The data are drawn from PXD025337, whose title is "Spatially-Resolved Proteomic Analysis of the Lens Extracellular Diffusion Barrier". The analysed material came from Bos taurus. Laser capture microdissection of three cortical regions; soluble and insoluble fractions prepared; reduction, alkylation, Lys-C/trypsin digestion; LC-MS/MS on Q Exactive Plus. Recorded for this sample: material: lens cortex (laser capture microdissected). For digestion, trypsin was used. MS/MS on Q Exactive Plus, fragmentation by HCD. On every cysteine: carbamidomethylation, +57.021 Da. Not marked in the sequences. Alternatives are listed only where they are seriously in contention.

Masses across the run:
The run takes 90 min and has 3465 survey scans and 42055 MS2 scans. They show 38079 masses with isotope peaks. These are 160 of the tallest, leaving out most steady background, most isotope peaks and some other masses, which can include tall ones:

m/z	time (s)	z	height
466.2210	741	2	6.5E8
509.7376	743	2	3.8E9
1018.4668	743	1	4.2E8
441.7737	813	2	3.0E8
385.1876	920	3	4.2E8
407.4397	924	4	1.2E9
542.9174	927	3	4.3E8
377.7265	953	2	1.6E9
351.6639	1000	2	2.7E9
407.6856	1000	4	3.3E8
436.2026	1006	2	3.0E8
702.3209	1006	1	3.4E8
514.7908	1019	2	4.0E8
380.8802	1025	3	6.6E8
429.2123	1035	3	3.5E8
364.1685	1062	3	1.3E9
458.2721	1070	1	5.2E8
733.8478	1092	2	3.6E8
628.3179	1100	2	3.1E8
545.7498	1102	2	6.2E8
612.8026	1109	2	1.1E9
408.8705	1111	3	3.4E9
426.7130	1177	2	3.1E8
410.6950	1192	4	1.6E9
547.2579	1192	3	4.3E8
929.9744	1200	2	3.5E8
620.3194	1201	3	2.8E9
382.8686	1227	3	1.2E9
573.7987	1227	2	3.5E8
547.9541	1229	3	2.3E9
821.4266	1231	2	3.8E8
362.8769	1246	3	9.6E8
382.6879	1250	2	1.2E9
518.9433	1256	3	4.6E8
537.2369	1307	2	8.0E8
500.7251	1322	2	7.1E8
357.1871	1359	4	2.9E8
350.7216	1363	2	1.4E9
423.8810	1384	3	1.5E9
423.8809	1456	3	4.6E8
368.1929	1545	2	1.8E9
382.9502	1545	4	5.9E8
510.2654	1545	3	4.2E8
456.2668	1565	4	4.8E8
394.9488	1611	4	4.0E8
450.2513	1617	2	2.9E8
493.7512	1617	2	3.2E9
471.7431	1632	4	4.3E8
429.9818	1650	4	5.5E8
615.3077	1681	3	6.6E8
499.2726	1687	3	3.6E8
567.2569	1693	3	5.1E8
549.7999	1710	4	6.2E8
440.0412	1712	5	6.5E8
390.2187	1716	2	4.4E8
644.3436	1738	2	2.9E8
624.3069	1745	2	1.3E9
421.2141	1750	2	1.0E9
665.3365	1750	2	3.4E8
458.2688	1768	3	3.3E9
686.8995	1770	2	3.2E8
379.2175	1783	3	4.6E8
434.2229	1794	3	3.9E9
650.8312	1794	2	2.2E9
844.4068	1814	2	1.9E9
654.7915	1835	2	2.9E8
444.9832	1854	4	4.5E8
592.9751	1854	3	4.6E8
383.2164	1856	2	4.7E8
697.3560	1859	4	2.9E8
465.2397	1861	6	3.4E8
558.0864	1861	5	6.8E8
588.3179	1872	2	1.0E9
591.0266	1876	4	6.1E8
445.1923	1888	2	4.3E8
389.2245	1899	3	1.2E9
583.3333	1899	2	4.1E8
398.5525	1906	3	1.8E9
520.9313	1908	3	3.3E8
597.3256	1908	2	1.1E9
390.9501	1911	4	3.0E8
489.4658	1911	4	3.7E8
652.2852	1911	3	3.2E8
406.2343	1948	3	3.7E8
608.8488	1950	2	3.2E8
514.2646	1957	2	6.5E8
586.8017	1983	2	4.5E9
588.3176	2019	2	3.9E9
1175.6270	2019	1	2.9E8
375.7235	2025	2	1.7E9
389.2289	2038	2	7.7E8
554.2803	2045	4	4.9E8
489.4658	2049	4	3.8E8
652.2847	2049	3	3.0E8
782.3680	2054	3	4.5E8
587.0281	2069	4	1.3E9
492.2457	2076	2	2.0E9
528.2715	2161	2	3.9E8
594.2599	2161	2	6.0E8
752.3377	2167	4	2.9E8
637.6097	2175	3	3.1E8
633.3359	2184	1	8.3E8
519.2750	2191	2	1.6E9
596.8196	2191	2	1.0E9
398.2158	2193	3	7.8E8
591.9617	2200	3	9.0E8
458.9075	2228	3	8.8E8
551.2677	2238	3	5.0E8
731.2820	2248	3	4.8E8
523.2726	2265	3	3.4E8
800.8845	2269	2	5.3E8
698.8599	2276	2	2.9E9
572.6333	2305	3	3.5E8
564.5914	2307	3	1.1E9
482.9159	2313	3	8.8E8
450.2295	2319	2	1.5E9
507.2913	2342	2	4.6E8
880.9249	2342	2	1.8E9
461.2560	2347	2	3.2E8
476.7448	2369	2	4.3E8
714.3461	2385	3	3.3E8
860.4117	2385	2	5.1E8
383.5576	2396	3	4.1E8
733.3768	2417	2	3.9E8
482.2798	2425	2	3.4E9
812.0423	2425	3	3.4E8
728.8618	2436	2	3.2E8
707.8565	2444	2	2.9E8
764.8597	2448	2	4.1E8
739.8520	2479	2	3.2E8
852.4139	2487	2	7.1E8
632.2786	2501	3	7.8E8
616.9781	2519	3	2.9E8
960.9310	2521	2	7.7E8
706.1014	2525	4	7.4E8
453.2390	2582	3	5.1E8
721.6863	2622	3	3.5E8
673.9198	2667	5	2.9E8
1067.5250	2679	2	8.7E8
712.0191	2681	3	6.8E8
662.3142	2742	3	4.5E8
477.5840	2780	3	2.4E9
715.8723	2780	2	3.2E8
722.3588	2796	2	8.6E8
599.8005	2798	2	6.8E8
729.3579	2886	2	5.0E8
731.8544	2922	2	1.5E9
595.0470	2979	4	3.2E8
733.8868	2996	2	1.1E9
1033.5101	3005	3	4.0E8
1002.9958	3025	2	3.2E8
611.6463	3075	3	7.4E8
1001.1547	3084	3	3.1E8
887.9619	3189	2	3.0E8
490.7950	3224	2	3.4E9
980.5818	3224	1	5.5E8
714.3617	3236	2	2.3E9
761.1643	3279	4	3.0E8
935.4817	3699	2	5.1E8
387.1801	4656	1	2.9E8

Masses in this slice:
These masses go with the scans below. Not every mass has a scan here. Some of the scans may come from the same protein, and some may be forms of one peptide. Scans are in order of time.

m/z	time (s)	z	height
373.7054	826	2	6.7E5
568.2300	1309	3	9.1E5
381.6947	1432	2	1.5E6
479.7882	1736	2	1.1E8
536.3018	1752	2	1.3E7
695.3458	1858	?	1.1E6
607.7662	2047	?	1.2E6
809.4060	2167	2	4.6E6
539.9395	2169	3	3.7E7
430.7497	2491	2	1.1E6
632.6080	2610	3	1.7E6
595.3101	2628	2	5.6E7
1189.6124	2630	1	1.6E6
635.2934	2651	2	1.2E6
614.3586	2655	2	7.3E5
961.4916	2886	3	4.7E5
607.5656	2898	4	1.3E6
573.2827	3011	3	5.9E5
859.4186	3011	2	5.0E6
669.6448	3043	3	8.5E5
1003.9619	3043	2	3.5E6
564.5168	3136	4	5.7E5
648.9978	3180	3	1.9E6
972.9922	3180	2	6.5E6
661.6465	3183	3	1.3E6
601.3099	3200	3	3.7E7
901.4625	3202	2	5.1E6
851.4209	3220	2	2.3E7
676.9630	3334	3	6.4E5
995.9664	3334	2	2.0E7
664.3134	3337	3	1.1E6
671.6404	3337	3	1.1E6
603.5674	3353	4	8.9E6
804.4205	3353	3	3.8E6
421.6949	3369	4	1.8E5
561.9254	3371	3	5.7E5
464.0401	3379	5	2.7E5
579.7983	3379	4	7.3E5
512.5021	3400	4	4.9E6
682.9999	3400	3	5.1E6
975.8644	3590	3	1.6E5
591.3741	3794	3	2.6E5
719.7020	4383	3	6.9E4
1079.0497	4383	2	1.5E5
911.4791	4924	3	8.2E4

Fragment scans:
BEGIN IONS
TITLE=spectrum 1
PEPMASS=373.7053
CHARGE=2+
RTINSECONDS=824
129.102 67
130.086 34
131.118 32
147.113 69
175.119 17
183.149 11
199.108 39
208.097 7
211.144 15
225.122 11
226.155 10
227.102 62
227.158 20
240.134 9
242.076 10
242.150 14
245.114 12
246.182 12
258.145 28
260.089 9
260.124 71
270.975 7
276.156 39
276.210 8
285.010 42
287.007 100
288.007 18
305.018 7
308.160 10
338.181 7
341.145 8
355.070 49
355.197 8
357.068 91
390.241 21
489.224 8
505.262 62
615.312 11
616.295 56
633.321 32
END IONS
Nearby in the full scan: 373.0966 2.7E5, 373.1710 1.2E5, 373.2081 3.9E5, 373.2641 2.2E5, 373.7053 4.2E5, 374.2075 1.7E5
Peak assignments:
147.113	y1
246.182	y2
505.262	y5
633.321	y6
242.150	b2
129.102	y1-H2O
130.086	y1-NH3
615.312	y6-H2O
616.295	y6-NH3
308.160	y6-H2O++
225.122	b2-NH3
242.076	internal-DGS-H2O
260.089	internal-DGS
Candidates, best first:
  LQDGSVK (99%)

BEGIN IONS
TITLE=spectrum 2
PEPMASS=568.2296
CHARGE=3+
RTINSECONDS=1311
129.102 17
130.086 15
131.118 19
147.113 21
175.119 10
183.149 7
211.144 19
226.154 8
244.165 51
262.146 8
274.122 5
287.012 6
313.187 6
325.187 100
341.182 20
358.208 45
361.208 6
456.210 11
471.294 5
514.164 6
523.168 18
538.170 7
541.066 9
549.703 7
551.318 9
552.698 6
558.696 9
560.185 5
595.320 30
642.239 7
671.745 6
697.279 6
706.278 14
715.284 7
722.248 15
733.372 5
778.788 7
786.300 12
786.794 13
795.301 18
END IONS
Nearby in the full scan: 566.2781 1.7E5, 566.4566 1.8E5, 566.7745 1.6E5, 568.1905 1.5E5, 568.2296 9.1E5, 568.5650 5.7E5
Peak assignments:
147.113	y1
361.208	y3
733.372	y6
715.284	y12++
795.301	y13++
274.122	b2
549.703	b9++
671.745	b11++
778.788	b13++
129.102	y1-H2O
130.086	y1-NH3
706.278	y12-H2O++
786.300	y13-H2O++
786.794	y13-NH3++
Candidates, best first:
  LCEVEEGDKEDVDK, carrying a calcium ion in place of two protons (+37.947 Da) at an undetermined site (40%)
  other (60%)

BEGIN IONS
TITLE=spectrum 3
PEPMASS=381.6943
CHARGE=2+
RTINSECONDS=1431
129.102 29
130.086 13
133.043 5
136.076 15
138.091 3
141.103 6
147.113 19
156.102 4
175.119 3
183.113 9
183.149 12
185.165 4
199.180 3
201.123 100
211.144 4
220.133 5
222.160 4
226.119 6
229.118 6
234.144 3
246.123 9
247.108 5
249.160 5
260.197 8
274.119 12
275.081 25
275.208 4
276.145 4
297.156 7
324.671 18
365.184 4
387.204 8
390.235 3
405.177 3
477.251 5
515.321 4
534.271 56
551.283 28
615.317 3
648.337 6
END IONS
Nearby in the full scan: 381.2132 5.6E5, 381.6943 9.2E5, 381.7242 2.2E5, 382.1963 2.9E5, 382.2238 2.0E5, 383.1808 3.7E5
Peak assignments:
147.113	y1
260.197	y2
477.251	y4
534.271	y5
229.118	b2
129.102	y1-H2O
130.086	y1-NH3
201.123	a2
275.081	internal-GGC
133.043	immonium C(cam)
Candidates, best first:
  DLGGCIK (95%)

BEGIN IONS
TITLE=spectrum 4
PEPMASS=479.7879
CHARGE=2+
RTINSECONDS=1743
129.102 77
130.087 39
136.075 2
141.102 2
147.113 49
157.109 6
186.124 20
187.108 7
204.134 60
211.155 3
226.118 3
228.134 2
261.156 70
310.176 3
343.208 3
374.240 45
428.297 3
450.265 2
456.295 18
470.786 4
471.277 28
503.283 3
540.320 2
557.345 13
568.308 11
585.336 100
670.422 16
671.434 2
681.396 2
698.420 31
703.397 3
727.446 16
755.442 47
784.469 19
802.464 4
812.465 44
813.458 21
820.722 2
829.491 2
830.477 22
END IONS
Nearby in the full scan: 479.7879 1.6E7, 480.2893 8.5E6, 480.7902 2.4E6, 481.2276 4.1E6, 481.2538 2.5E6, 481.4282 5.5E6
Peak assignments:
147.113	y1
204.134	y2
261.156	y3
374.240	y4
503.283	y5
703.397	y7
802.464	y8
343.208	b3
456.295	b4
585.336	b5
698.420	b6
755.442	b7
812.465	b8
129.102	y1-H2O
130.087	y1-NH3
186.124	y2-H2O
187.108	y2-NH3
568.308	b5-NH3
681.396	b6-NH3
428.297	a4
670.422	a6
727.446	a7
784.469	a8
470.786	p-H2O++
471.277	p-NH3++
228.134	internal-LGG
Candidates, best first:
  RVSLELGGK (99%)

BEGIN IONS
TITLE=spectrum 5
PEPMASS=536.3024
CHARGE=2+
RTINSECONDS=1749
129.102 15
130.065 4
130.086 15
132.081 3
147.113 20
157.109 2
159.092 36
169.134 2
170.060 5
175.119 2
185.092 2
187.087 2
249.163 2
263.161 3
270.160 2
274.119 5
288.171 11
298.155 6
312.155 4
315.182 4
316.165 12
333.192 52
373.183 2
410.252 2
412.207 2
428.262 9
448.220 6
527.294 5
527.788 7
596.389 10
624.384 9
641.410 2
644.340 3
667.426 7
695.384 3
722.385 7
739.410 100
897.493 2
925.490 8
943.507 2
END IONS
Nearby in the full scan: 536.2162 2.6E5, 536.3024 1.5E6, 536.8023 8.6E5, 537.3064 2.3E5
Peak assignments:
147.113	y1
333.192	y2
448.220	y3
644.340	y5
428.262	b4
263.161	b5++
624.384	b6
739.410	b7
925.490	b8
129.102	y1-H2O
130.086	y1-NH3
315.182	y2-H2O
316.165	y2-NH3
410.252	b4-H2O
722.385	b7-NH3
596.389	a6
897.493	a8
527.294	p-H2O++
527.788	p-NH3++
312.155	internal-PVD
159.092	immonium W
Candidates, best first:
  RVATPVDWK (99%)

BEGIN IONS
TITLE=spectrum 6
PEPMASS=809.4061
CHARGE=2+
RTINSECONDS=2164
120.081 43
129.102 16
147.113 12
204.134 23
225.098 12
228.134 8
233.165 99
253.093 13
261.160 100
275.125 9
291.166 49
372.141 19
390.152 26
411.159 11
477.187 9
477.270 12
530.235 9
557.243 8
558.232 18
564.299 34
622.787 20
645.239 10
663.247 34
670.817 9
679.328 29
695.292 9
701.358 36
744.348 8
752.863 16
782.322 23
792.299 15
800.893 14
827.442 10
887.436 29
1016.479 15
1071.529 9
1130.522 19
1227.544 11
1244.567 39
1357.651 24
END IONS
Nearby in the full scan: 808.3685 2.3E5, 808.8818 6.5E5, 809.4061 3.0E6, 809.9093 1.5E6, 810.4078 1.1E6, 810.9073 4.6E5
Peak assignments:
147.113	y1
204.134	y2
291.166	y3
477.270	y5
564.299	y6
701.358	y7
887.436	y8
1016.479	y9
1130.522	y10
1244.567	y11
622.787	y11++
1357.651	y12
679.328	y12++
752.863	y13++
261.160	b2
129.102	y1-H2O
1227.544	y11-NH3
670.817	y12-NH3++
744.348	y13-NH3++
233.165	a2
800.893	p-NH3++
225.098	internal-HS
228.134	internal-IN
120.081	immonium F
Candidates, best first:
  IFINNEWHSSVSGK (99%)

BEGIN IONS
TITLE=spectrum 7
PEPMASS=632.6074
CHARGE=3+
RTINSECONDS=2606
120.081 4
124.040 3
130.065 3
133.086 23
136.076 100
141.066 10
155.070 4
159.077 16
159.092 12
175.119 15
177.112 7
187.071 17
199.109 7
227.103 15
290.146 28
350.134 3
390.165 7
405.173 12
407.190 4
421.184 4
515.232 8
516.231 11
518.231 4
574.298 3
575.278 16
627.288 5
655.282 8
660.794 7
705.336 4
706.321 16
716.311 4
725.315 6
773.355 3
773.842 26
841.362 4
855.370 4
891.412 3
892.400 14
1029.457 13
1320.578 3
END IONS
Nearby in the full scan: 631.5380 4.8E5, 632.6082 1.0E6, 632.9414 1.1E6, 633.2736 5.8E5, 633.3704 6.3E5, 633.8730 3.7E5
Peak assignments: -
Candidates, best first: no peptide assigned

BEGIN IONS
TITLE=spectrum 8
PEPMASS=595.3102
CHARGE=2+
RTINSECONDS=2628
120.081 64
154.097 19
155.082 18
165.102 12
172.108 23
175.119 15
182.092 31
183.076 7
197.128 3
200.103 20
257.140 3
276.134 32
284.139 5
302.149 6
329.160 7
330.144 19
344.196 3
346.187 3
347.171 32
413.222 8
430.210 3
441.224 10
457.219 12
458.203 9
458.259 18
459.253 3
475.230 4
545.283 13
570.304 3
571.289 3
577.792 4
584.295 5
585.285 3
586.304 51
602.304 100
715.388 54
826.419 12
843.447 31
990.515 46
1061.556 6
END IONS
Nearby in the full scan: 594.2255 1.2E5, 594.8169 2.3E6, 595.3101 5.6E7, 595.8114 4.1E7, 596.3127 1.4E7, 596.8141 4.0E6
Peak assignments:
175.119	y1
545.283	y4
602.304	y5
715.388	y6
843.447	y7
990.515	y8
1061.556	y9
200.103	b2
347.171	b3
475.230	b4
441.224	y3-NH3
584.295	y5-H2O
826.419	y7-NH3
413.222	y7-H2O++
182.092	b2-H2O
183.076	b2-NH3
329.160	b3-H2O
330.144	b3-NH3
457.219	b4-H2O
458.203	b4-NH3
570.304	b5-H2O
571.289	b5-NH3
172.108	a2
586.304	p-H2O++
276.134	internal-FQ
284.139	internal-PW
120.081	immonium F
Candidates, best first:
  QAFQIGSPWR (99%)

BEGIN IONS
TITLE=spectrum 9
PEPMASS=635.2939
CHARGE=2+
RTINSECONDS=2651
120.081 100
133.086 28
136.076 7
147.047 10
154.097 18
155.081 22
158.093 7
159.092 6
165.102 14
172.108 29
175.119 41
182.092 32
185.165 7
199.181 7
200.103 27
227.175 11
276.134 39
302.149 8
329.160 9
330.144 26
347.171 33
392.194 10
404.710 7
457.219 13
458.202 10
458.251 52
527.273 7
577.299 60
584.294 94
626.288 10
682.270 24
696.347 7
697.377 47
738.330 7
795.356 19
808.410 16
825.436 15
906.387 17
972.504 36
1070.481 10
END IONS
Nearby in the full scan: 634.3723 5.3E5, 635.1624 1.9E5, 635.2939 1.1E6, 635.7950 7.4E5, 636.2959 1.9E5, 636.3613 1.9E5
Relative to scan 8, this peptide measures about 79.97 Da heavier. Recurring here: that scan's b2, b3 and y1. Moved by the same mass: scan 8's y5 to 682.270, y6 to 795.356, y8 to 1070.481.
Peak assignments:
175.119	y1
458.251	y3
682.270	y5
795.356	y6
1070.481	y8
200.103	b2
347.171	b3
158.093	y1-NH3
527.273	y4-H3PO4
584.294	y5-H3PO4
697.377	y6-H3PO4
825.436	y7-H3PO4
906.387	y7-NH3
972.504	y8-H3PO4
182.092	b2-H2O
329.160	b3-H2O
330.144	b3-NH3
457.219	b4-H2O
458.202	b4-NH3
172.108	a2
626.288	p-H2O++
276.134	internal-FQ
120.081	immonium F
159.092	immonium W
Candidates, best first:
  QAFQIGS(ph)PWR (99%)

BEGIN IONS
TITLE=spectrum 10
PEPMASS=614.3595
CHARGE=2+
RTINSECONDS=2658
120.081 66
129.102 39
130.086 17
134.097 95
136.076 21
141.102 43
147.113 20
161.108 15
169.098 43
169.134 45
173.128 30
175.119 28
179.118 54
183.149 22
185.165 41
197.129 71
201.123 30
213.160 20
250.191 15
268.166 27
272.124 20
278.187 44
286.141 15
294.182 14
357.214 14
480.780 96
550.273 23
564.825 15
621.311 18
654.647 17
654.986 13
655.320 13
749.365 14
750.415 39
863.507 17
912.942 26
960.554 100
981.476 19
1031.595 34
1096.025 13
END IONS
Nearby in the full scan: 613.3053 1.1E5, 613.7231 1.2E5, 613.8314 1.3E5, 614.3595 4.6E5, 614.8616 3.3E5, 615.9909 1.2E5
Peak assignments:
147.113	y1
294.182	y2
750.415	y6
863.507	y7
960.554	y8
480.780	y8++
1031.595	y9
564.825	y10++
197.129	b2
268.166	b3
129.102	y1-H2O
130.086	y1-NH3
179.118	b2-H2O
169.134	a2
141.102	internal-PA-CO
169.098	internal-PA
120.081	immonium F
Candidates, best first:
  VPAPLTNLQFK (99%)

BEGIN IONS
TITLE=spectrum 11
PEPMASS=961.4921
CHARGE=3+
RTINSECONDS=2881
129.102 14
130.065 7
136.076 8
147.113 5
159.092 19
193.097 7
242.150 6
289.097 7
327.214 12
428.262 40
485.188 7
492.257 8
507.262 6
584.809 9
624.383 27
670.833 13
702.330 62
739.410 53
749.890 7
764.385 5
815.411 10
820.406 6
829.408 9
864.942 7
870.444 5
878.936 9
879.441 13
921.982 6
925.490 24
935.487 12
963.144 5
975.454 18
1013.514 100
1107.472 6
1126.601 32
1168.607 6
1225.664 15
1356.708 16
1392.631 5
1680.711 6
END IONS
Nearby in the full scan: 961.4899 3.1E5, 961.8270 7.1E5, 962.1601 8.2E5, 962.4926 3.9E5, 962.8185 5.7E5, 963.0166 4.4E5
Compared with scan 5, this peptide measures about 1810.86 Da heavier. The peaks in common include that scan's b4, b6, b7, b8 and y1.
Peak assignments:
147.113	y1
702.330	y6
815.411	y7
1013.514	y9
507.262	y9++
1126.601	y10
1225.664	y11
1356.708	y12
327.214	b3
428.262	b4
624.383	b6
739.410	b7
925.490	b8
1168.607	b10
584.809	b10++
670.833	b12++
829.408	b15++
878.936	b16++
935.487	b17++
129.102	y1-H2O
820.406	b15-H2O++
485.188	internal-PEEE
159.092	immonium W
879.441	b16++ isotope
Candidates, best first:
  RVATPVDWKN(deam)GDSVMVLPTIPEEEAK (98%)

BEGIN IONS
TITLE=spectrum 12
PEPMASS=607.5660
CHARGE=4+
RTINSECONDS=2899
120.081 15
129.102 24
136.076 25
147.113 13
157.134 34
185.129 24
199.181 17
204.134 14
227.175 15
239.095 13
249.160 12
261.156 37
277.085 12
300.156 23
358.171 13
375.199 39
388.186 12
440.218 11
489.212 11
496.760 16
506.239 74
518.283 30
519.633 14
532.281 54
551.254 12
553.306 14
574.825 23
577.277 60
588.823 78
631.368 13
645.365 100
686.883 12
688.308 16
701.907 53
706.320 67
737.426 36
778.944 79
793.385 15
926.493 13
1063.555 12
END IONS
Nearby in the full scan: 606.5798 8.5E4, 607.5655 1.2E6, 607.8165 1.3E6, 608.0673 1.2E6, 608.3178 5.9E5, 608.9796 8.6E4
Peak assignments:
147.113	y1
204.134	y2
261.156	y3
375.199	y4
506.239	y5
577.277	y6
706.320	y7
185.129	b2
300.156	b3
926.493	b8
1063.555	b9
532.281	b9++
588.823	b10++
645.365	b11++
701.907	b12++
737.426	b13++
129.102	y1-H2O
358.171	y4-NH3
489.212	y5-NH3
688.308	y7-H2O
778.944	b14-H2O++
157.134	a2
199.181	internal-LI-CO
227.175	internal-LI
277.085	internal-M(ox)E
Candidates, best first:
  LADLIERDHLLLATM(ox)EAMNGGK (99%)

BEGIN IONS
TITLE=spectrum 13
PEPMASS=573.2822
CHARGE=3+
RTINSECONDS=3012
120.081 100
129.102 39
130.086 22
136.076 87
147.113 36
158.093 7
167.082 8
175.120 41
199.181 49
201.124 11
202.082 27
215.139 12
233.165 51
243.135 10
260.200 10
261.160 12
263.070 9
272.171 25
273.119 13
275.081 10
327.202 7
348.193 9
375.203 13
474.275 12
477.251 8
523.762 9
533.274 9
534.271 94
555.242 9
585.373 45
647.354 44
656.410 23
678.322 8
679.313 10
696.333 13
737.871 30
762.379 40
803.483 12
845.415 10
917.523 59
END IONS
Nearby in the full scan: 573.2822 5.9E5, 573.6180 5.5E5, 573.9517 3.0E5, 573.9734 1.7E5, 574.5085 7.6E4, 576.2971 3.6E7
Relative to scan 3, the neutral mass is about 955.45 Da heavier. Recurring here: that scan's y1, y2, y4 and y5.
Peak assignments:
147.113	y1
260.200	y2
477.251	y4
534.271	y5
647.354	y6
762.379	y7
261.160	b2
348.193	b3
533.274	b5
696.333	b6
129.102	y1-H2O
130.086	y1-NH3
845.415	y8-CH4SO
678.322	b6-H2O
679.313	b6-NH3
233.165	a2
202.082	internal-SN
263.070	internal-M(ox)D
273.119	internal-SNA
275.081	internal-GGC
120.081	immonium F
136.076	immonium Y
Candidates, best first:
  LFSNAYLM(ox)DLGGCIK (99%)

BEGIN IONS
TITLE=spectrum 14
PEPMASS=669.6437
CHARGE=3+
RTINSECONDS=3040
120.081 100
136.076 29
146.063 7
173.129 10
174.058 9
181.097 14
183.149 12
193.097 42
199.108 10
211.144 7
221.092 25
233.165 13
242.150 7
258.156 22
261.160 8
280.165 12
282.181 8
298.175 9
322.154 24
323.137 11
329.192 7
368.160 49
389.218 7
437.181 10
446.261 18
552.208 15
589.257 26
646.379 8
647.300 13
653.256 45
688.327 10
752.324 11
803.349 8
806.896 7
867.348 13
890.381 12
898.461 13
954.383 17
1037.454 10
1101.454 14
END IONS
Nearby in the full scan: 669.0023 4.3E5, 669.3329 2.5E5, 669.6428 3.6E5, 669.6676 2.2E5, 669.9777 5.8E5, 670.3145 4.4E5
Peak assignments:
322.154	y2
437.181	y3
552.208	y4
653.256	y5
752.324	y6
867.348	y7
954.383	y8
1101.454	y9
221.092	b2
368.160	b3
258.156	y2-CH4SO
589.257	y5-CH4SO
688.327	y6-CH4SO
803.349	y7-CH4SO
890.381	y8-CH4SO
1037.454	y9-CH4SO
193.097	a2
181.097	internal-PT-H2O
199.108	internal-PT
233.165	internal-FI-CO
242.150	internal-IQ
261.160	internal-FI
280.165	internal-PTV-H2O
298.175	internal-PTV
389.218	internal-FIQ
647.300	internal-PTVFSD
120.081	immonium F
136.076	immonium Y
Candidates, best first:
  GYFIQPTVFSDVTDDM(ox)R (99%)

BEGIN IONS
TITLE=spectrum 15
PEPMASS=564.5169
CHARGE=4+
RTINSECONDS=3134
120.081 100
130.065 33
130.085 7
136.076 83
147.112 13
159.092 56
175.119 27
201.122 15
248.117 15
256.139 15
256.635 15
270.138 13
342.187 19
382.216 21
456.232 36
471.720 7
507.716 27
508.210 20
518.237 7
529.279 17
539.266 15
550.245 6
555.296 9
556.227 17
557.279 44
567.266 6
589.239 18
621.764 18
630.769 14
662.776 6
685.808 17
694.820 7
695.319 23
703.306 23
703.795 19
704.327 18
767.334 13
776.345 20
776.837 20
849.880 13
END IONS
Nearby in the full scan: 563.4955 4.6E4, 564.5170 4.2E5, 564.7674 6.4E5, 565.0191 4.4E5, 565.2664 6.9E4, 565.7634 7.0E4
Peak assignments:
147.112	y1
694.820	y13++
776.345	y14++
849.880	y15++
342.187	b3
456.232	b4
557.279	b5
130.085	y1-NH3
685.808	y13-H2O++
767.334	y14-H2O++
539.266	b5-H2O
270.138	b5-H2O++
529.279	a5
201.122	internal-LS
120.081	immonium F
136.076	immonium Y
Candidates, best first:
  RANNTFYGLSAGIFTNDIDK plus a calcium ion in place of two protons (+37.947 Da), site not determined (40%)
  other (60%)

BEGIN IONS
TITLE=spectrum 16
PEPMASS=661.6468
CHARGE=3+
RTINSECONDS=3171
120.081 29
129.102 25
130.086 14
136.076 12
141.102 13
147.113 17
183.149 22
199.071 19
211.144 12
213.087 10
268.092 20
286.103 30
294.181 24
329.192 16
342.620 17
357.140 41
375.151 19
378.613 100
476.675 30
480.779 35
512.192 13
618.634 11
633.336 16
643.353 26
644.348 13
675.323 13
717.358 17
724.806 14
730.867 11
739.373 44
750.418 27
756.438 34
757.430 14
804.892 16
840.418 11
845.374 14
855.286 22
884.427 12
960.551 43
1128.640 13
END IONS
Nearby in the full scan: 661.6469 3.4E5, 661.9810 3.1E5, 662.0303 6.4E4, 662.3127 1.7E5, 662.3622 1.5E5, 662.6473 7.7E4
Peak assignments:
147.113	y1
294.181	y2
750.418	y6
960.551	y8
480.779	y8++
1128.640	y10
129.102	y1-H2O
130.086	y1-NH3
120.081	immonium F
Candidates, best first:
  S(ph)SSAMPDVPAPLTNLQFK (30%)
  SSS(ph)AMPDVPAPLTNLQFK (25%)
  SS(ph)SAMPDVPAPLTNLQFK (25%)
  other (20%)

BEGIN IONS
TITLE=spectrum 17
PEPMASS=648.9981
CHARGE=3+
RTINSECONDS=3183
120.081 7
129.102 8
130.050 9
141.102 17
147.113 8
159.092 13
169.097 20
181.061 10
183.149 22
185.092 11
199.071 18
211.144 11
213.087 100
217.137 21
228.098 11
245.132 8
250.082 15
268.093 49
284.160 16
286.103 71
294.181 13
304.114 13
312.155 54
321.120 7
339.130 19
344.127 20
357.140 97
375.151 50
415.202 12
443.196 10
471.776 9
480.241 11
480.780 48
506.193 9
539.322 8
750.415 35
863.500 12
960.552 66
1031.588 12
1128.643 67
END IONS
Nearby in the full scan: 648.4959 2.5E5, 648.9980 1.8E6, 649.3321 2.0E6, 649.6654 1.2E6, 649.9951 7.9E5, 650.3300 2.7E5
Compared with scan 10, the neutral mass is about 717.27 Da heavier. Shared peaks include that scan's y1, y2, y6, y7, y8, y8++ and y9.
Peak assignments:
147.113	y1
294.181	y2
750.415	y6
863.500	y7
960.552	y8
480.780	y8++
1031.588	y9
1128.643	y10
130.050	b1
304.114	b3
375.151	b4
506.193	b5
129.102	y1-H2O
471.776	y8-H2O++
199.071	b2-H2O
286.103	b3-H2O
357.140	b4-H2O
141.102	internal-PA-CO
169.097	internal-PA
183.149	internal-PL-CO
185.092	internal-PD-CO
211.144	internal-PL
213.087	internal-PD
312.155	internal-PDV
344.127	internal-MPD
443.196	internal-MPDV
539.322	internal-PLTNL
120.081	immonium F
Candidates, best first:
  (ac)-SSSAMPDVPAPLTNLQFK (99%)

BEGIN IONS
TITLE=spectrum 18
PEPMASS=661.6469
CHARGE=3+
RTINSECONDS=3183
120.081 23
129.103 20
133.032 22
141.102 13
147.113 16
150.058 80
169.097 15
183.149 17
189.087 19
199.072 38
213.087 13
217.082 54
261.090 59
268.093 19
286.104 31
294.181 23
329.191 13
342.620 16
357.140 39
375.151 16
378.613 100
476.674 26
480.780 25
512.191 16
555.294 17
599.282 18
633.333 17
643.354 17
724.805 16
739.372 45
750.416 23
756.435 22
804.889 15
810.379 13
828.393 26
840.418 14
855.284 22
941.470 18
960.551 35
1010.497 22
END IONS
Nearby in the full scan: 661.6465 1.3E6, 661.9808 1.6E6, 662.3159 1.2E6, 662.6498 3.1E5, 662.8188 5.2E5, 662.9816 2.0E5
Peak assignments:
147.113	y1
294.181	y2
750.416	y6
960.551	y8
480.780	y8++
129.103	y1-H2O
120.081	immonium F
Candidates, best first:
  S(ph)SSAMPDVPAPLTNLQFK (35%)
  SSS(ph)AMPDVPAPLTNLQFK (20%)
  SS(ph)SAMPDVPAPLTNLQFK (15%)
  other (30%)

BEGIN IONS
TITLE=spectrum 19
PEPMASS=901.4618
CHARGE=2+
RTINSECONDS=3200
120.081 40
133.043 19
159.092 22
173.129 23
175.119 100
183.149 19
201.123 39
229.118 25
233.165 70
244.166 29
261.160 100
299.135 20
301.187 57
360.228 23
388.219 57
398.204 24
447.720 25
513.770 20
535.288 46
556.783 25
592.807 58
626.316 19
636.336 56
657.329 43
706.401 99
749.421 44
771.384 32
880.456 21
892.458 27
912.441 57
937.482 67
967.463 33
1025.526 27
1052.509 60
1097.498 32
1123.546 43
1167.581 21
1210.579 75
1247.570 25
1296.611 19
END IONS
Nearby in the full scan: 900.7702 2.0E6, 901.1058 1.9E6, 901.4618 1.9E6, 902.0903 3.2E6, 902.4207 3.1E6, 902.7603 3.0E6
Peak assignments:
175.119	y1
706.401	y5
592.807	y9++
657.329	y10++
771.384	y12++
261.160	b2
360.228	b3
967.463	y7-NH3
1167.581	y9-NH3
233.165	a2
892.458	p-H2O++
173.129	internal-SI-CO
201.123	internal-SI
229.118	internal-VE
120.081	immonium F
Candidates, best first:
  LFVEESIYDEFVRR (90%)
Likely co-fragmented peptide: LPSNVDQSALSCSLSADGM(ox)LTFSGPK, 3+, precursor 900.10. Ions: y2 244.166, y3 301.187, y4 388.219, y5 535.288, b6 626.316, y6 636.336, y7 749.421, b9 912.441, b10 1025.526

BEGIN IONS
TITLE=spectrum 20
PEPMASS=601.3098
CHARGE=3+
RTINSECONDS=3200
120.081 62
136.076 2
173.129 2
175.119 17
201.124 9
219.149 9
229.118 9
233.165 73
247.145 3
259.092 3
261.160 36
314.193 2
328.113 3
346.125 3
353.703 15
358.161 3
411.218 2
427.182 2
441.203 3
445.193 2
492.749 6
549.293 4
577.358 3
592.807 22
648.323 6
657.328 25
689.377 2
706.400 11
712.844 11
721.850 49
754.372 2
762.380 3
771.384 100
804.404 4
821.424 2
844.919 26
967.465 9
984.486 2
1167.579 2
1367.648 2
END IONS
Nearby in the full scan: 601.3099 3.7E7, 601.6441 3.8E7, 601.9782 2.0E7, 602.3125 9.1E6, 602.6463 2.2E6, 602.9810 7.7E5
The same neutral mass as scan 19, in a different charge state and at about the same time. The peaks in common include scan 19's b2, y1, y5, y9++, y10++ and y12++.
Peak assignments:
175.119	y1
577.358	y4
706.400	y5
353.703	y5++
821.424	y6
411.218	y6++
984.486	y7
492.749	y7++
549.293	y8++
592.807	y9++
657.328	y10++
721.850	y11++
771.384	y12++
844.919	y13++
261.160	b2
314.193	y2-NH3
689.377	y5-NH3
804.404	y6-NH3
967.465	y7-NH3
1167.579	y9-NH3
648.323	y10-H2O++
712.844	y11-H2O++
762.380	y12-H2O++
233.165	a2
173.129	internal-SI-CO
201.124	internal-SI
219.149	internal-FV-CO
229.118	internal-VE
247.145	internal-FV
259.092	internal-EE
328.113	internal-EES-H2O
346.125	internal-EES
358.161	internal-VEE
445.193	internal-VEES
120.081	immonium F
136.076	immonium Y
Candidates, best first:
  LFVEESIYDEFVRR (99%)

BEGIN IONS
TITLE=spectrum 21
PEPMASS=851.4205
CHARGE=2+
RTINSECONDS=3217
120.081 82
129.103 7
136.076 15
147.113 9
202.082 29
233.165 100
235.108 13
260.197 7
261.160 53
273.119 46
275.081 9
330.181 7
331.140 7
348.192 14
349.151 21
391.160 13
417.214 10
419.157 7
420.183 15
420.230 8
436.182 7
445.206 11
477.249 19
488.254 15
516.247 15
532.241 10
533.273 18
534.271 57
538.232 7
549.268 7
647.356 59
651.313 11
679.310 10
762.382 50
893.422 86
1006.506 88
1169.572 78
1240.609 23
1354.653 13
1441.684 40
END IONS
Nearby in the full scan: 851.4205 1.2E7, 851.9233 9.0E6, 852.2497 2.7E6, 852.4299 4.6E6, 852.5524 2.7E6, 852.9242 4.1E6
Compared with scan 13, this peptide measures about 16.00 Da lighter. The peaks in common include that scan's b3, b5, y1, y2, y4, y5, y6 and y7.
Peak assignments:
147.113	y1
260.197	y2
420.230	y3
477.249	y4
534.271	y5
647.356	y6
762.382	y7
893.422	y8
1006.506	y9
1169.572	y10
1240.609	y11
1354.653	y12
1441.684	y13
261.160	b2
348.192	b3
533.273	b5
129.103	y1-H2O
330.181	b3-H2O
445.206	b4-NH3
516.247	b5-NH3
679.310	b6-NH3
233.165	a2
202.082	internal-SN
235.108	internal-FS
273.119	internal-SNA
275.081	internal-GGC
331.140	internal-FSN-H2O
349.151	internal-FSN
436.182	internal-SNAY
120.081	immonium F
136.076	immonium Y
Candidates, best first:
  LFSNAYLMDLGGCIK (99%)

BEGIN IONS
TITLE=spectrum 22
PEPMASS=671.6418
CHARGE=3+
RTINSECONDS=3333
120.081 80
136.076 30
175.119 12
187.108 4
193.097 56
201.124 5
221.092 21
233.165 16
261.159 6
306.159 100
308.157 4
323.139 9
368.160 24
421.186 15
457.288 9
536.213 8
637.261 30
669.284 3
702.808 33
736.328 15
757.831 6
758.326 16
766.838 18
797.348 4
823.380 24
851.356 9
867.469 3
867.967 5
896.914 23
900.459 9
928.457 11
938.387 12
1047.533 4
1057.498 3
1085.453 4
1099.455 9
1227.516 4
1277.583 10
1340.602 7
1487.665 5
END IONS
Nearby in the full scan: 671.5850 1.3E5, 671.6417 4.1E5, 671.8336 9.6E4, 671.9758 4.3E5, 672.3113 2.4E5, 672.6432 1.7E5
Peak assignments: -
Candidates, best first: unassigned

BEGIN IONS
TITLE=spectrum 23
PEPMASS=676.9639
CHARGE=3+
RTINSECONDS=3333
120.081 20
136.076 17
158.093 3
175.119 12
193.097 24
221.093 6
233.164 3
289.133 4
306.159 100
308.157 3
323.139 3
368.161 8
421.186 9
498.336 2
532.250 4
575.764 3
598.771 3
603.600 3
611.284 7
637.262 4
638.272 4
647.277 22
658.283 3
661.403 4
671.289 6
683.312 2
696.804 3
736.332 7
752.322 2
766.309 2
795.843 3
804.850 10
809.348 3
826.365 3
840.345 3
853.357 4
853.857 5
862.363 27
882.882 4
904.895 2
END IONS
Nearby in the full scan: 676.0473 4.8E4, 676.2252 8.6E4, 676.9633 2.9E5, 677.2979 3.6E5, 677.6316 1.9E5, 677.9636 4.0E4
Peak assignments:
175.119	y1
306.159	y2
421.186	y3
637.262	y5
736.332	y6
904.895	y15++
603.600	y15+++
221.093	b2
368.161	b3
158.093	y1-NH3
289.133	y2-NH3
766.309	y13-NH3++
193.097	a2
671.289	p-NH3+++
120.081	immonium F
136.076	immonium Y
Candidates, best first:
  GYFIQPTVFSDVTDDMR plus a potassium ion in place of a proton (+37.956 Da), site not determined (40%)
  other (60%)

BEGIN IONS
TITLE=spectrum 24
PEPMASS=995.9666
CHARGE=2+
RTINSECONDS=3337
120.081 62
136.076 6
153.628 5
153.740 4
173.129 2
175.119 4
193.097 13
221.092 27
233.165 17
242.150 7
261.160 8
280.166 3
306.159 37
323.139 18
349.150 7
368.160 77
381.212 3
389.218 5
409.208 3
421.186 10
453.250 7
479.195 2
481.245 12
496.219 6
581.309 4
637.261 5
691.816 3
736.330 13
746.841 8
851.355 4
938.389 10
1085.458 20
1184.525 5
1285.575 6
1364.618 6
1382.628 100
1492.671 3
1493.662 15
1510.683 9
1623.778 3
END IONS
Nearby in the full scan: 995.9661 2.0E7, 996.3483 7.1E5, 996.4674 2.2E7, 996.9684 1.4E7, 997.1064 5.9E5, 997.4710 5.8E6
Relative to scan 14, this peptide measures about 15.99 Da lighter. Shared peaks include scan 14's b2 and b3. Moved by the same mass: scan 14's y2 to 306.159, y3 to 421.186, y5 to 637.261, y6 to 736.330, y7 to 851.355.
Peak assignments:
175.119	y1
306.159	y2
421.186	y3
637.261	y5
736.330	y6
851.355	y7
938.389	y8
1085.458	y9
1184.525	y10
1285.575	y11
1382.628	y12
691.816	y12++
1510.683	y13
1623.778	y14
221.092	b2
368.160	b3
481.245	b4
1364.618	y12-H2O
1492.671	y13-H2O
1493.662	y13-NH3
746.841	y13-H2O++
193.097	a2
453.250	a4
233.165	internal-FI-CO
242.150	internal-IQ
261.160	internal-FI
389.218	internal-FIQ
120.081	immonium F
136.076	immonium Y
Candidates, best first:
  GYFIQPTVFSDVTDDMR (99%)

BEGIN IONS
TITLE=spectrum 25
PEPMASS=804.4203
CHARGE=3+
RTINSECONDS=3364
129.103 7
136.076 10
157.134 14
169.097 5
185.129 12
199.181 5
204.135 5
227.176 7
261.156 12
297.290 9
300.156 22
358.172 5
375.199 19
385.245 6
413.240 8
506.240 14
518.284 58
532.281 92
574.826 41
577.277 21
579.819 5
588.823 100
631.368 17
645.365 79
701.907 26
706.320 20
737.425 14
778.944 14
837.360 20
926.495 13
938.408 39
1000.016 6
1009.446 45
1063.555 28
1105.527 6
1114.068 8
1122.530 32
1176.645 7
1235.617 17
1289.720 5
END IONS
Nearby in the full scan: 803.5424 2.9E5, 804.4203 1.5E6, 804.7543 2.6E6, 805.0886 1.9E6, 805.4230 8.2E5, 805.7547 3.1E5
Compared with scan 12, the neutral mass is about 16.00 Da lighter. Recurring here: scan 12's b12++, b13++, y2, y3, y4, y5, y6 and y7.
Peak assignments:
204.135	y2
261.156	y3
375.199	y4
506.240	y5
577.277	y6
706.320	y7
837.360	y8
938.408	y9
1009.446	y10
1122.530	y11
1235.617	y12
1000.016	y18++
1114.068	y20++
185.129	b2
300.156	b3
413.240	b4
926.495	b8
1063.555	b9
532.281	b9++
1176.645	b10
588.823	b10++
1289.720	b11
645.365	b11++
701.907	b12++
737.425	b13++
129.103	y1-H2O
358.172	y4-NH3
579.819	b10-H2O++
778.944	b14-H2O++
157.134	a2
385.245	a4
199.181	internal-LI-CO
227.176	internal-LI
Candidates, best first:
  LADLIERDHLLLATMEAMNGGK (99%)

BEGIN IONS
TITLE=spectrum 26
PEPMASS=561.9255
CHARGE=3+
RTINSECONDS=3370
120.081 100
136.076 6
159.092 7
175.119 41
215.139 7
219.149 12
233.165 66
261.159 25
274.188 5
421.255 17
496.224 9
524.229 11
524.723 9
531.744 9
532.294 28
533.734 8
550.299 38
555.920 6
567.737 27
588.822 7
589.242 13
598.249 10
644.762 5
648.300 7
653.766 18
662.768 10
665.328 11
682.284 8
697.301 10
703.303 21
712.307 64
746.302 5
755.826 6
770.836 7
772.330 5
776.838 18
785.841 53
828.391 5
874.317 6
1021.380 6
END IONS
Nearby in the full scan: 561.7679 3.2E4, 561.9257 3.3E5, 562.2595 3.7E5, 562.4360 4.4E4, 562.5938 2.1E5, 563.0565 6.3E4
Relative to scan 20, this peptide measures about 118.15 Da lighter. The peaks in common include that scan's b2 and y1. Moved by the same mass, divided by the ion's charge: scan 20's y10++ to 598.249 (y9++ here), y11++ to 662.768 (y10++ here), y12++ to 712.307 (y11++ here), y13++ to 785.841 (y12++ here).
Peak assignments:
175.119	y1
274.188	y2
421.255	y3
550.299	y4
665.328	y5
828.391	y6
598.249	y9++
662.768	y10++
712.307	y11++
785.841	y12++
524.229	y12+++
261.159	b2
532.294	y4-H2O
648.300	y5-NH3
589.242	y9-H2O++
653.766	y10-H2O++
703.303	y11-H2O++
776.838	y12-H2O++
233.165	a2
555.920	p-H2O+++
120.081	immonium F
136.076	immonium Y
Candidates, best first:
  LFVEESIYDEFVR and a calcium ion in place of two protons (+37.947 Da), position not fixed by the fragments (90%)

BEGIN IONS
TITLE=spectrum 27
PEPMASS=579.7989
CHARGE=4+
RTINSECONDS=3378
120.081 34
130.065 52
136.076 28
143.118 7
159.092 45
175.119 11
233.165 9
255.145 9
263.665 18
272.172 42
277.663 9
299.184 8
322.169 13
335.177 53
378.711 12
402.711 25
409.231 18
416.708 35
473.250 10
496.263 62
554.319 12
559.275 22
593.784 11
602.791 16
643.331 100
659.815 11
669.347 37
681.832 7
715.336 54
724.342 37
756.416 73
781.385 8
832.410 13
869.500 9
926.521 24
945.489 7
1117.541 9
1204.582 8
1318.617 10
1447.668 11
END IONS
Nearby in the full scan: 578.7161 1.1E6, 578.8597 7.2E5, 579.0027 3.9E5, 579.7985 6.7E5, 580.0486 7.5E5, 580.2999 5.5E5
Peak assignments:
175.119	y1
272.172	y2
409.231	y3
496.263	y4
643.331	y5
322.169	y5++
756.416	y6
378.711	y6++
869.500	y7
926.521	y8
554.319	b4
277.663	b4++
669.347	b5
335.177	b5++
832.410	b6
416.708	b6++
945.489	b7
473.250	b7++
1117.541	b9
559.275	b9++
1204.582	b10
602.791	b10++
1447.668	b12
724.342	b12++
255.145	y2-NH3
593.784	b10-H2O++
715.336	b12-H2O++
120.081	immonium F
136.076	immonium Y
159.092	immonium W
Candidates, best first:
  IRFHDYLGDSWGILFSHPR (99%)

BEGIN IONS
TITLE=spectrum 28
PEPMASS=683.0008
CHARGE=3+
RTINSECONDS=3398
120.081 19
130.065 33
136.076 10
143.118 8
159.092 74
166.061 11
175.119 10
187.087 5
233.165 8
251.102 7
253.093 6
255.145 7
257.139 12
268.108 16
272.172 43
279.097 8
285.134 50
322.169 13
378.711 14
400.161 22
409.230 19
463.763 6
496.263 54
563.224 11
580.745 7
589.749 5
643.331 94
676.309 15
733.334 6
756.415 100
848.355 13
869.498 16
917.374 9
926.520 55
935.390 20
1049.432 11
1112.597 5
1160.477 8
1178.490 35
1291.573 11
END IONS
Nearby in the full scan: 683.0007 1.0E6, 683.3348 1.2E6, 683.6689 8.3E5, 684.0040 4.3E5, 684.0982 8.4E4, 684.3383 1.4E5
Relative to scan 27, the neutral mass is about 269.19 Da lighter. Shared peaks include that scan's y3, y4, y5, y5++, y6, y6++, y7 and y8. Moved by the same mass: scan 27's b4 to 285.134 (b2 here), b5 to 400.161 (b3 here), b6 to 563.224 (b4 here), b7 to 676.309 (b5 here), b9 to 848.355 (b7 here).
Peak assignments:
175.119	y1
272.172	y2
409.230	y3
496.263	y4
643.331	y5
322.169	y5++
756.415	y6
378.711	y6++
869.498	y7
926.520	y8
463.763	y8++
1112.597	y9
285.134	b2
400.161	b3
563.224	b4
676.309	b5
733.334	b6
848.355	b7
935.390	b8
1178.490	b10
589.749	b10++
1291.573	b11
255.145	y2-NH3
917.374	b8-H2O
1160.477	b10-H2O
580.745	b10-H2O++
257.139	a2
251.102	internal-DY-CO
253.093	internal-HD
279.097	internal-DY
120.081	immonium F
136.076	immonium Y
159.092	immonium W
Candidates, best first:
  FHDYLGDSWGILFSHPR (99%)

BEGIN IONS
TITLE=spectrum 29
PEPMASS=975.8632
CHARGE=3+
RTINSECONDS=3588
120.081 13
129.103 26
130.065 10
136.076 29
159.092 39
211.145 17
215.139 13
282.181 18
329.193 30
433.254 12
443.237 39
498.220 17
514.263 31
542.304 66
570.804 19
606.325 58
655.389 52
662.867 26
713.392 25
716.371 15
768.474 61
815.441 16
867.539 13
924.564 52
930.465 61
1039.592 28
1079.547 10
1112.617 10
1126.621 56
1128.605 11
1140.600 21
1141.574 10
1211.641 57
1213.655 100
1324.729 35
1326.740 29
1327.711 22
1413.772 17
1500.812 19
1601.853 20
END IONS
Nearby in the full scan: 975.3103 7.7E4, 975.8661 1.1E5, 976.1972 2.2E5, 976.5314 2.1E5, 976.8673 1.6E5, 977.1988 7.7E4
Peak assignments:
329.193	y3
443.237	y4
542.304	y5
655.389	y6
768.474	y7
867.539	y8
924.564	y9
1039.592	y10
1126.621	y11
1213.655	y12
1326.740	y13
1413.772	y14
1500.812	y15
1601.853	y16
433.254	b3
716.371	b6
815.441	b7
930.465	b8
514.263	b9++
1140.600	b10
570.804	b10++
1211.641	b11
606.325	b11++
1324.729	b12
662.867	b12++
713.392	b13++
1079.547	b21++
1327.711	b26++
1112.617	a10
211.145	internal-IP
215.139	internal-IT
282.181	internal-IPA
498.220	internal-PADVD
136.076	immonium Y
Candidates, best first:
  YRIPADVDPLAITSSLSSDGVLLVNGPR (75%)
  other (25%)

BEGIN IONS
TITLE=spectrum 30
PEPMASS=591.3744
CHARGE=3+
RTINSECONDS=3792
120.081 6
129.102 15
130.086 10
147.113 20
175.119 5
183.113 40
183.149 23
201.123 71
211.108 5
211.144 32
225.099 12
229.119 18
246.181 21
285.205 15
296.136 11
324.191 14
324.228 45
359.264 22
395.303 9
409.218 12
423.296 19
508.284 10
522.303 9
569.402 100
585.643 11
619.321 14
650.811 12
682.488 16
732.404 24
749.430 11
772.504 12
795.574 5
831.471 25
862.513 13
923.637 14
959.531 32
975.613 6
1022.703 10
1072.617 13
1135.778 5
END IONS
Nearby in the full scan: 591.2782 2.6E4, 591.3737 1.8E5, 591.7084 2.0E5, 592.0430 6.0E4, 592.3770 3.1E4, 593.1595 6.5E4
Peak assignments:
147.113	y1
246.181	y2
359.264	y3
569.402	y5
285.205	y5++
682.488	y6
795.574	y7
923.637	y8
1022.703	y9
1135.778	y10
772.504	y14++
229.119	b2
129.102	y1-H2O
130.086	y1-NH3
211.108	b2-H2O
324.191	b3-H2O
619.321	b6-H2O
732.404	b7-H2O
831.471	b8-H2O
959.531	b9-H2O
1072.617	b10-H2O
201.123	a2
183.149	internal-IP-CO
211.144	internal-IP
225.099	internal-SH
296.136	internal-ASH
324.228	internal-LIP
409.218	internal-LASH
423.296	internal-PILV
Candidates, best first:
  EVLASHLVQLIPILVK (99%)

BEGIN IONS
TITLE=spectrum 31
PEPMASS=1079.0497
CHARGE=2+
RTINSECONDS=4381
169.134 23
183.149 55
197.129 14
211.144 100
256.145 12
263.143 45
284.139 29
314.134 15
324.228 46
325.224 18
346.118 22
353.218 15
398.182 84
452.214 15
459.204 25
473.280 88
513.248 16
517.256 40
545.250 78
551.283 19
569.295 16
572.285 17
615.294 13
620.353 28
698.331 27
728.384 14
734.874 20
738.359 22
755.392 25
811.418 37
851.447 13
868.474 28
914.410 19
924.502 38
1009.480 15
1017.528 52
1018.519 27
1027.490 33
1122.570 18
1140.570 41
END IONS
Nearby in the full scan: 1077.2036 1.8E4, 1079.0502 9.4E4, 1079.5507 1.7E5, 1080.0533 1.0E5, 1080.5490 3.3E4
Peak assignments:
263.143	y2
473.280	y4
620.353	y5
1017.528	y8
314.134	b3
569.295	b6
914.410	b9
1027.490	b10
1140.570	b11
452.214	b5-H2O
551.283	b6-H2O
1009.480	b10-H2O
1122.570	b11-H2O
324.228	internal-IIP
346.118	internal-CGQ
353.218	internal-PVGV
398.182	internal-PWN
459.204	internal-CGQI
513.248	internal-PVGVC
545.250	internal-PWNF
755.392	internal-PWNFPL
Candidates, best first:
  SEPVGVCGQIIPWNFPLLM (90%)

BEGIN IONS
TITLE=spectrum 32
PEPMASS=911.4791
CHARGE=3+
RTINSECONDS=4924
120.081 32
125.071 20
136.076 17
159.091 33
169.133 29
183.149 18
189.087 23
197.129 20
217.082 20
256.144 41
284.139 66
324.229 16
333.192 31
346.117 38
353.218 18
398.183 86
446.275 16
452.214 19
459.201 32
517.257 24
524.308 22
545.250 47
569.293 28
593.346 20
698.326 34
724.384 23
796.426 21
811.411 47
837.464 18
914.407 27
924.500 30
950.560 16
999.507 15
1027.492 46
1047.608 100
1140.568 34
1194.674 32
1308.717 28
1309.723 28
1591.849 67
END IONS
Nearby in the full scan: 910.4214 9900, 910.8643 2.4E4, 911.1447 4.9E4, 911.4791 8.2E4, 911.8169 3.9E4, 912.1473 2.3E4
Peak assignments:
333.192	y2
446.275	y3
593.346	y4
724.384	y5
837.464	y6
950.560	y7
1047.608	y8
524.308	y8++
1194.674	y9
1308.717	y10
1591.849	y12
796.426	y12++
217.082	b2
569.293	b6
914.407	b9
1027.492	b10
1140.568	b11
452.214	b5-H2O
189.087	a2
169.133	internal-PV-CO
197.129	internal-PV
256.144	internal-PW-CO
284.139	internal-PW
324.229	internal-IIP
346.117	internal-CGQ
353.218	internal-PVGV
398.183	internal-PWN
459.201	internal-CGQI
545.250	internal-PWNF
120.081	immonium F
159.091	immonium W
1309.723	y10 isotope
Candidates, best first:
  SEPVGVCGQIIPWNFPLLMFLWK with an M+1 precursor (99%)

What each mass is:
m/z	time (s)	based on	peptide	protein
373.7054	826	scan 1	LQDGSVK	PCMT1
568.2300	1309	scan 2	LCEVEEGDKEDVDK with a calcium ion in place of two protons (+37.947 Da); the site is not settled (only a guess)	ALDH1A1, if the peptide is right
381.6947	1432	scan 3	DLGGCIK	ALDH1A1
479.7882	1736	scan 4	RVSLELGGK	ALDH1A1
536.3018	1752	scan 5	RVATPVDWK	PRDX6
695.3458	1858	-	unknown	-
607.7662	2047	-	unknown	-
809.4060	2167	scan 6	IFINNEWHSSVSGK	ALDH1A1
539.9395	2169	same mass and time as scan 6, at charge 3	IFINNEWHSSVSGK	ALDH1A1
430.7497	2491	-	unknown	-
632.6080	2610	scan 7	unknown	-
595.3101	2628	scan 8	QAFQIGSPWR	ALDH1A1
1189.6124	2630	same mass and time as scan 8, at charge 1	QAFQIGSPWR	ALDH1A1
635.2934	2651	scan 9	QAFQIGS(ph)PWR	ALDH1A1
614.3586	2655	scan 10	VPAPLTNLQFK	ALDH1A1
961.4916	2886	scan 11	RVATPVDWKN(deam)GDSVMVLPTIPEEEAK	PRDX6
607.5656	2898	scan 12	LADLIERDHLLLATM(ox)EAMNGGK	ALDH1A1
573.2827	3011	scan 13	LFSNAYLM(ox)DLGGCIK	ALDH1A1
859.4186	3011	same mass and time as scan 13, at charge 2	LFSNAYLM(ox)DLGGCIK	ALDH1A1
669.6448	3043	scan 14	GYFIQPTVFSDVTDDM(ox)R	ALDH1A1
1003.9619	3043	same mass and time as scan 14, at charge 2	GYFIQPTVFSDVTDDM(ox)R	ALDH1A1
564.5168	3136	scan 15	RANNTFYGLSAGIFTNDIDK plus a calcium ion in place of two protons (+37.947 Da), site not determined (only a guess)	ALDH1A1, if the peptide is right
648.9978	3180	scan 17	(ac)-SSSAMPDVPAPLTNLQFK	ALDH1A1
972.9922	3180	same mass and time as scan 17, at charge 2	(ac)-SSSAMPDVPAPLTNLQFK	ALDH1A1
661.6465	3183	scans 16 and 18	S(ph)SSAMPDVPAPLTNLQFK (only a guess)	ALDH1A1, if the peptide is right
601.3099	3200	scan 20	LFVEESIYDEFVRR	ALDH1A1
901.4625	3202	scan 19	LFVEESIYDEFVRR	ALDH1A1
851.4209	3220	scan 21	LFSNAYLMDLGGCIK	ALDH1A1
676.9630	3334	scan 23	GYFIQPTVFSDVTDDMR with a potassium ion in place of a proton (+37.956 Da) (unlocalised) (only a guess)	ALDH1A1, if the peptide is right
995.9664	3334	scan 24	GYFIQPTVFSDVTDDMR	ALDH1A1
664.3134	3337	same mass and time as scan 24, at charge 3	GYFIQPTVFSDVTDDMR	ALDH1A1
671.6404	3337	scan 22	unknown	-
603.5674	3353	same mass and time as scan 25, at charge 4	LADLIERDHLLLATMEAMNGGK	ALDH1A1
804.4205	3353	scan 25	LADLIERDHLLLATMEAMNGGK	ALDH1A1
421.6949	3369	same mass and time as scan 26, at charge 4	LFVEESIYDEFVR with a calcium ion in place of two protons (+37.947 Da) (unlocalised)	ALDH1A1
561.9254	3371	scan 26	LFVEESIYDEFVR, carrying a calcium ion in place of two protons (+37.947 Da) at an undetermined site	ALDH1A1
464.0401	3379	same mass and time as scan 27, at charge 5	IRFHDYLGDSWGILFSHPR	PRDX6
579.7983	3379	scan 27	IRFHDYLGDSWGILFSHPR	PRDX6
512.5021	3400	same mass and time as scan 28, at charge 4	FHDYLGDSWGILFSHPR	PRDX6
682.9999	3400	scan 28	FHDYLGDSWGILFSHPR	PRDX6
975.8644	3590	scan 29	YRIPADVDPLAITSSLSSDGVLLVNGPR (uncertain)	-
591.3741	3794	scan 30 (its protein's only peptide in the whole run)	EVLASHLVQLIPILVK	TNPO2 (rests on one peptide)
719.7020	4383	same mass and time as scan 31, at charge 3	SEPVGVCGQIIPWNFPLLM	ALDH1A1
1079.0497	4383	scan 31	SEPVGVCGQIIPWNFPLLM	ALDH1A1
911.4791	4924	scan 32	SEPVGVCGQIIPWNFPLLMFLWK with an M+1 precursor	ALDH1A1

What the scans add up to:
- Scans 3, 4, 6, 8, 9, 10, 12, 13, 14, 17, 19, 20, 21, 24, 25, 26, 31 and 32: 13 peptides of Aldehyde dehydrogenase 1A1 (ALDH1A1, P48644). These scans cover residues 2-19, 23-36, 69-78, 92-128, 157-179, 265-273, 309-322 and 379-395 of its 501 residues. Scans 2, 15, 16, 18 and 23 may belong here too.
- Scans 5, 11, 27 and 28: 4 peptides of Peroxiredoxin-6 (PRDX6, O77834). These scans cover residues 23-41 and 174-199 of its 224 residues.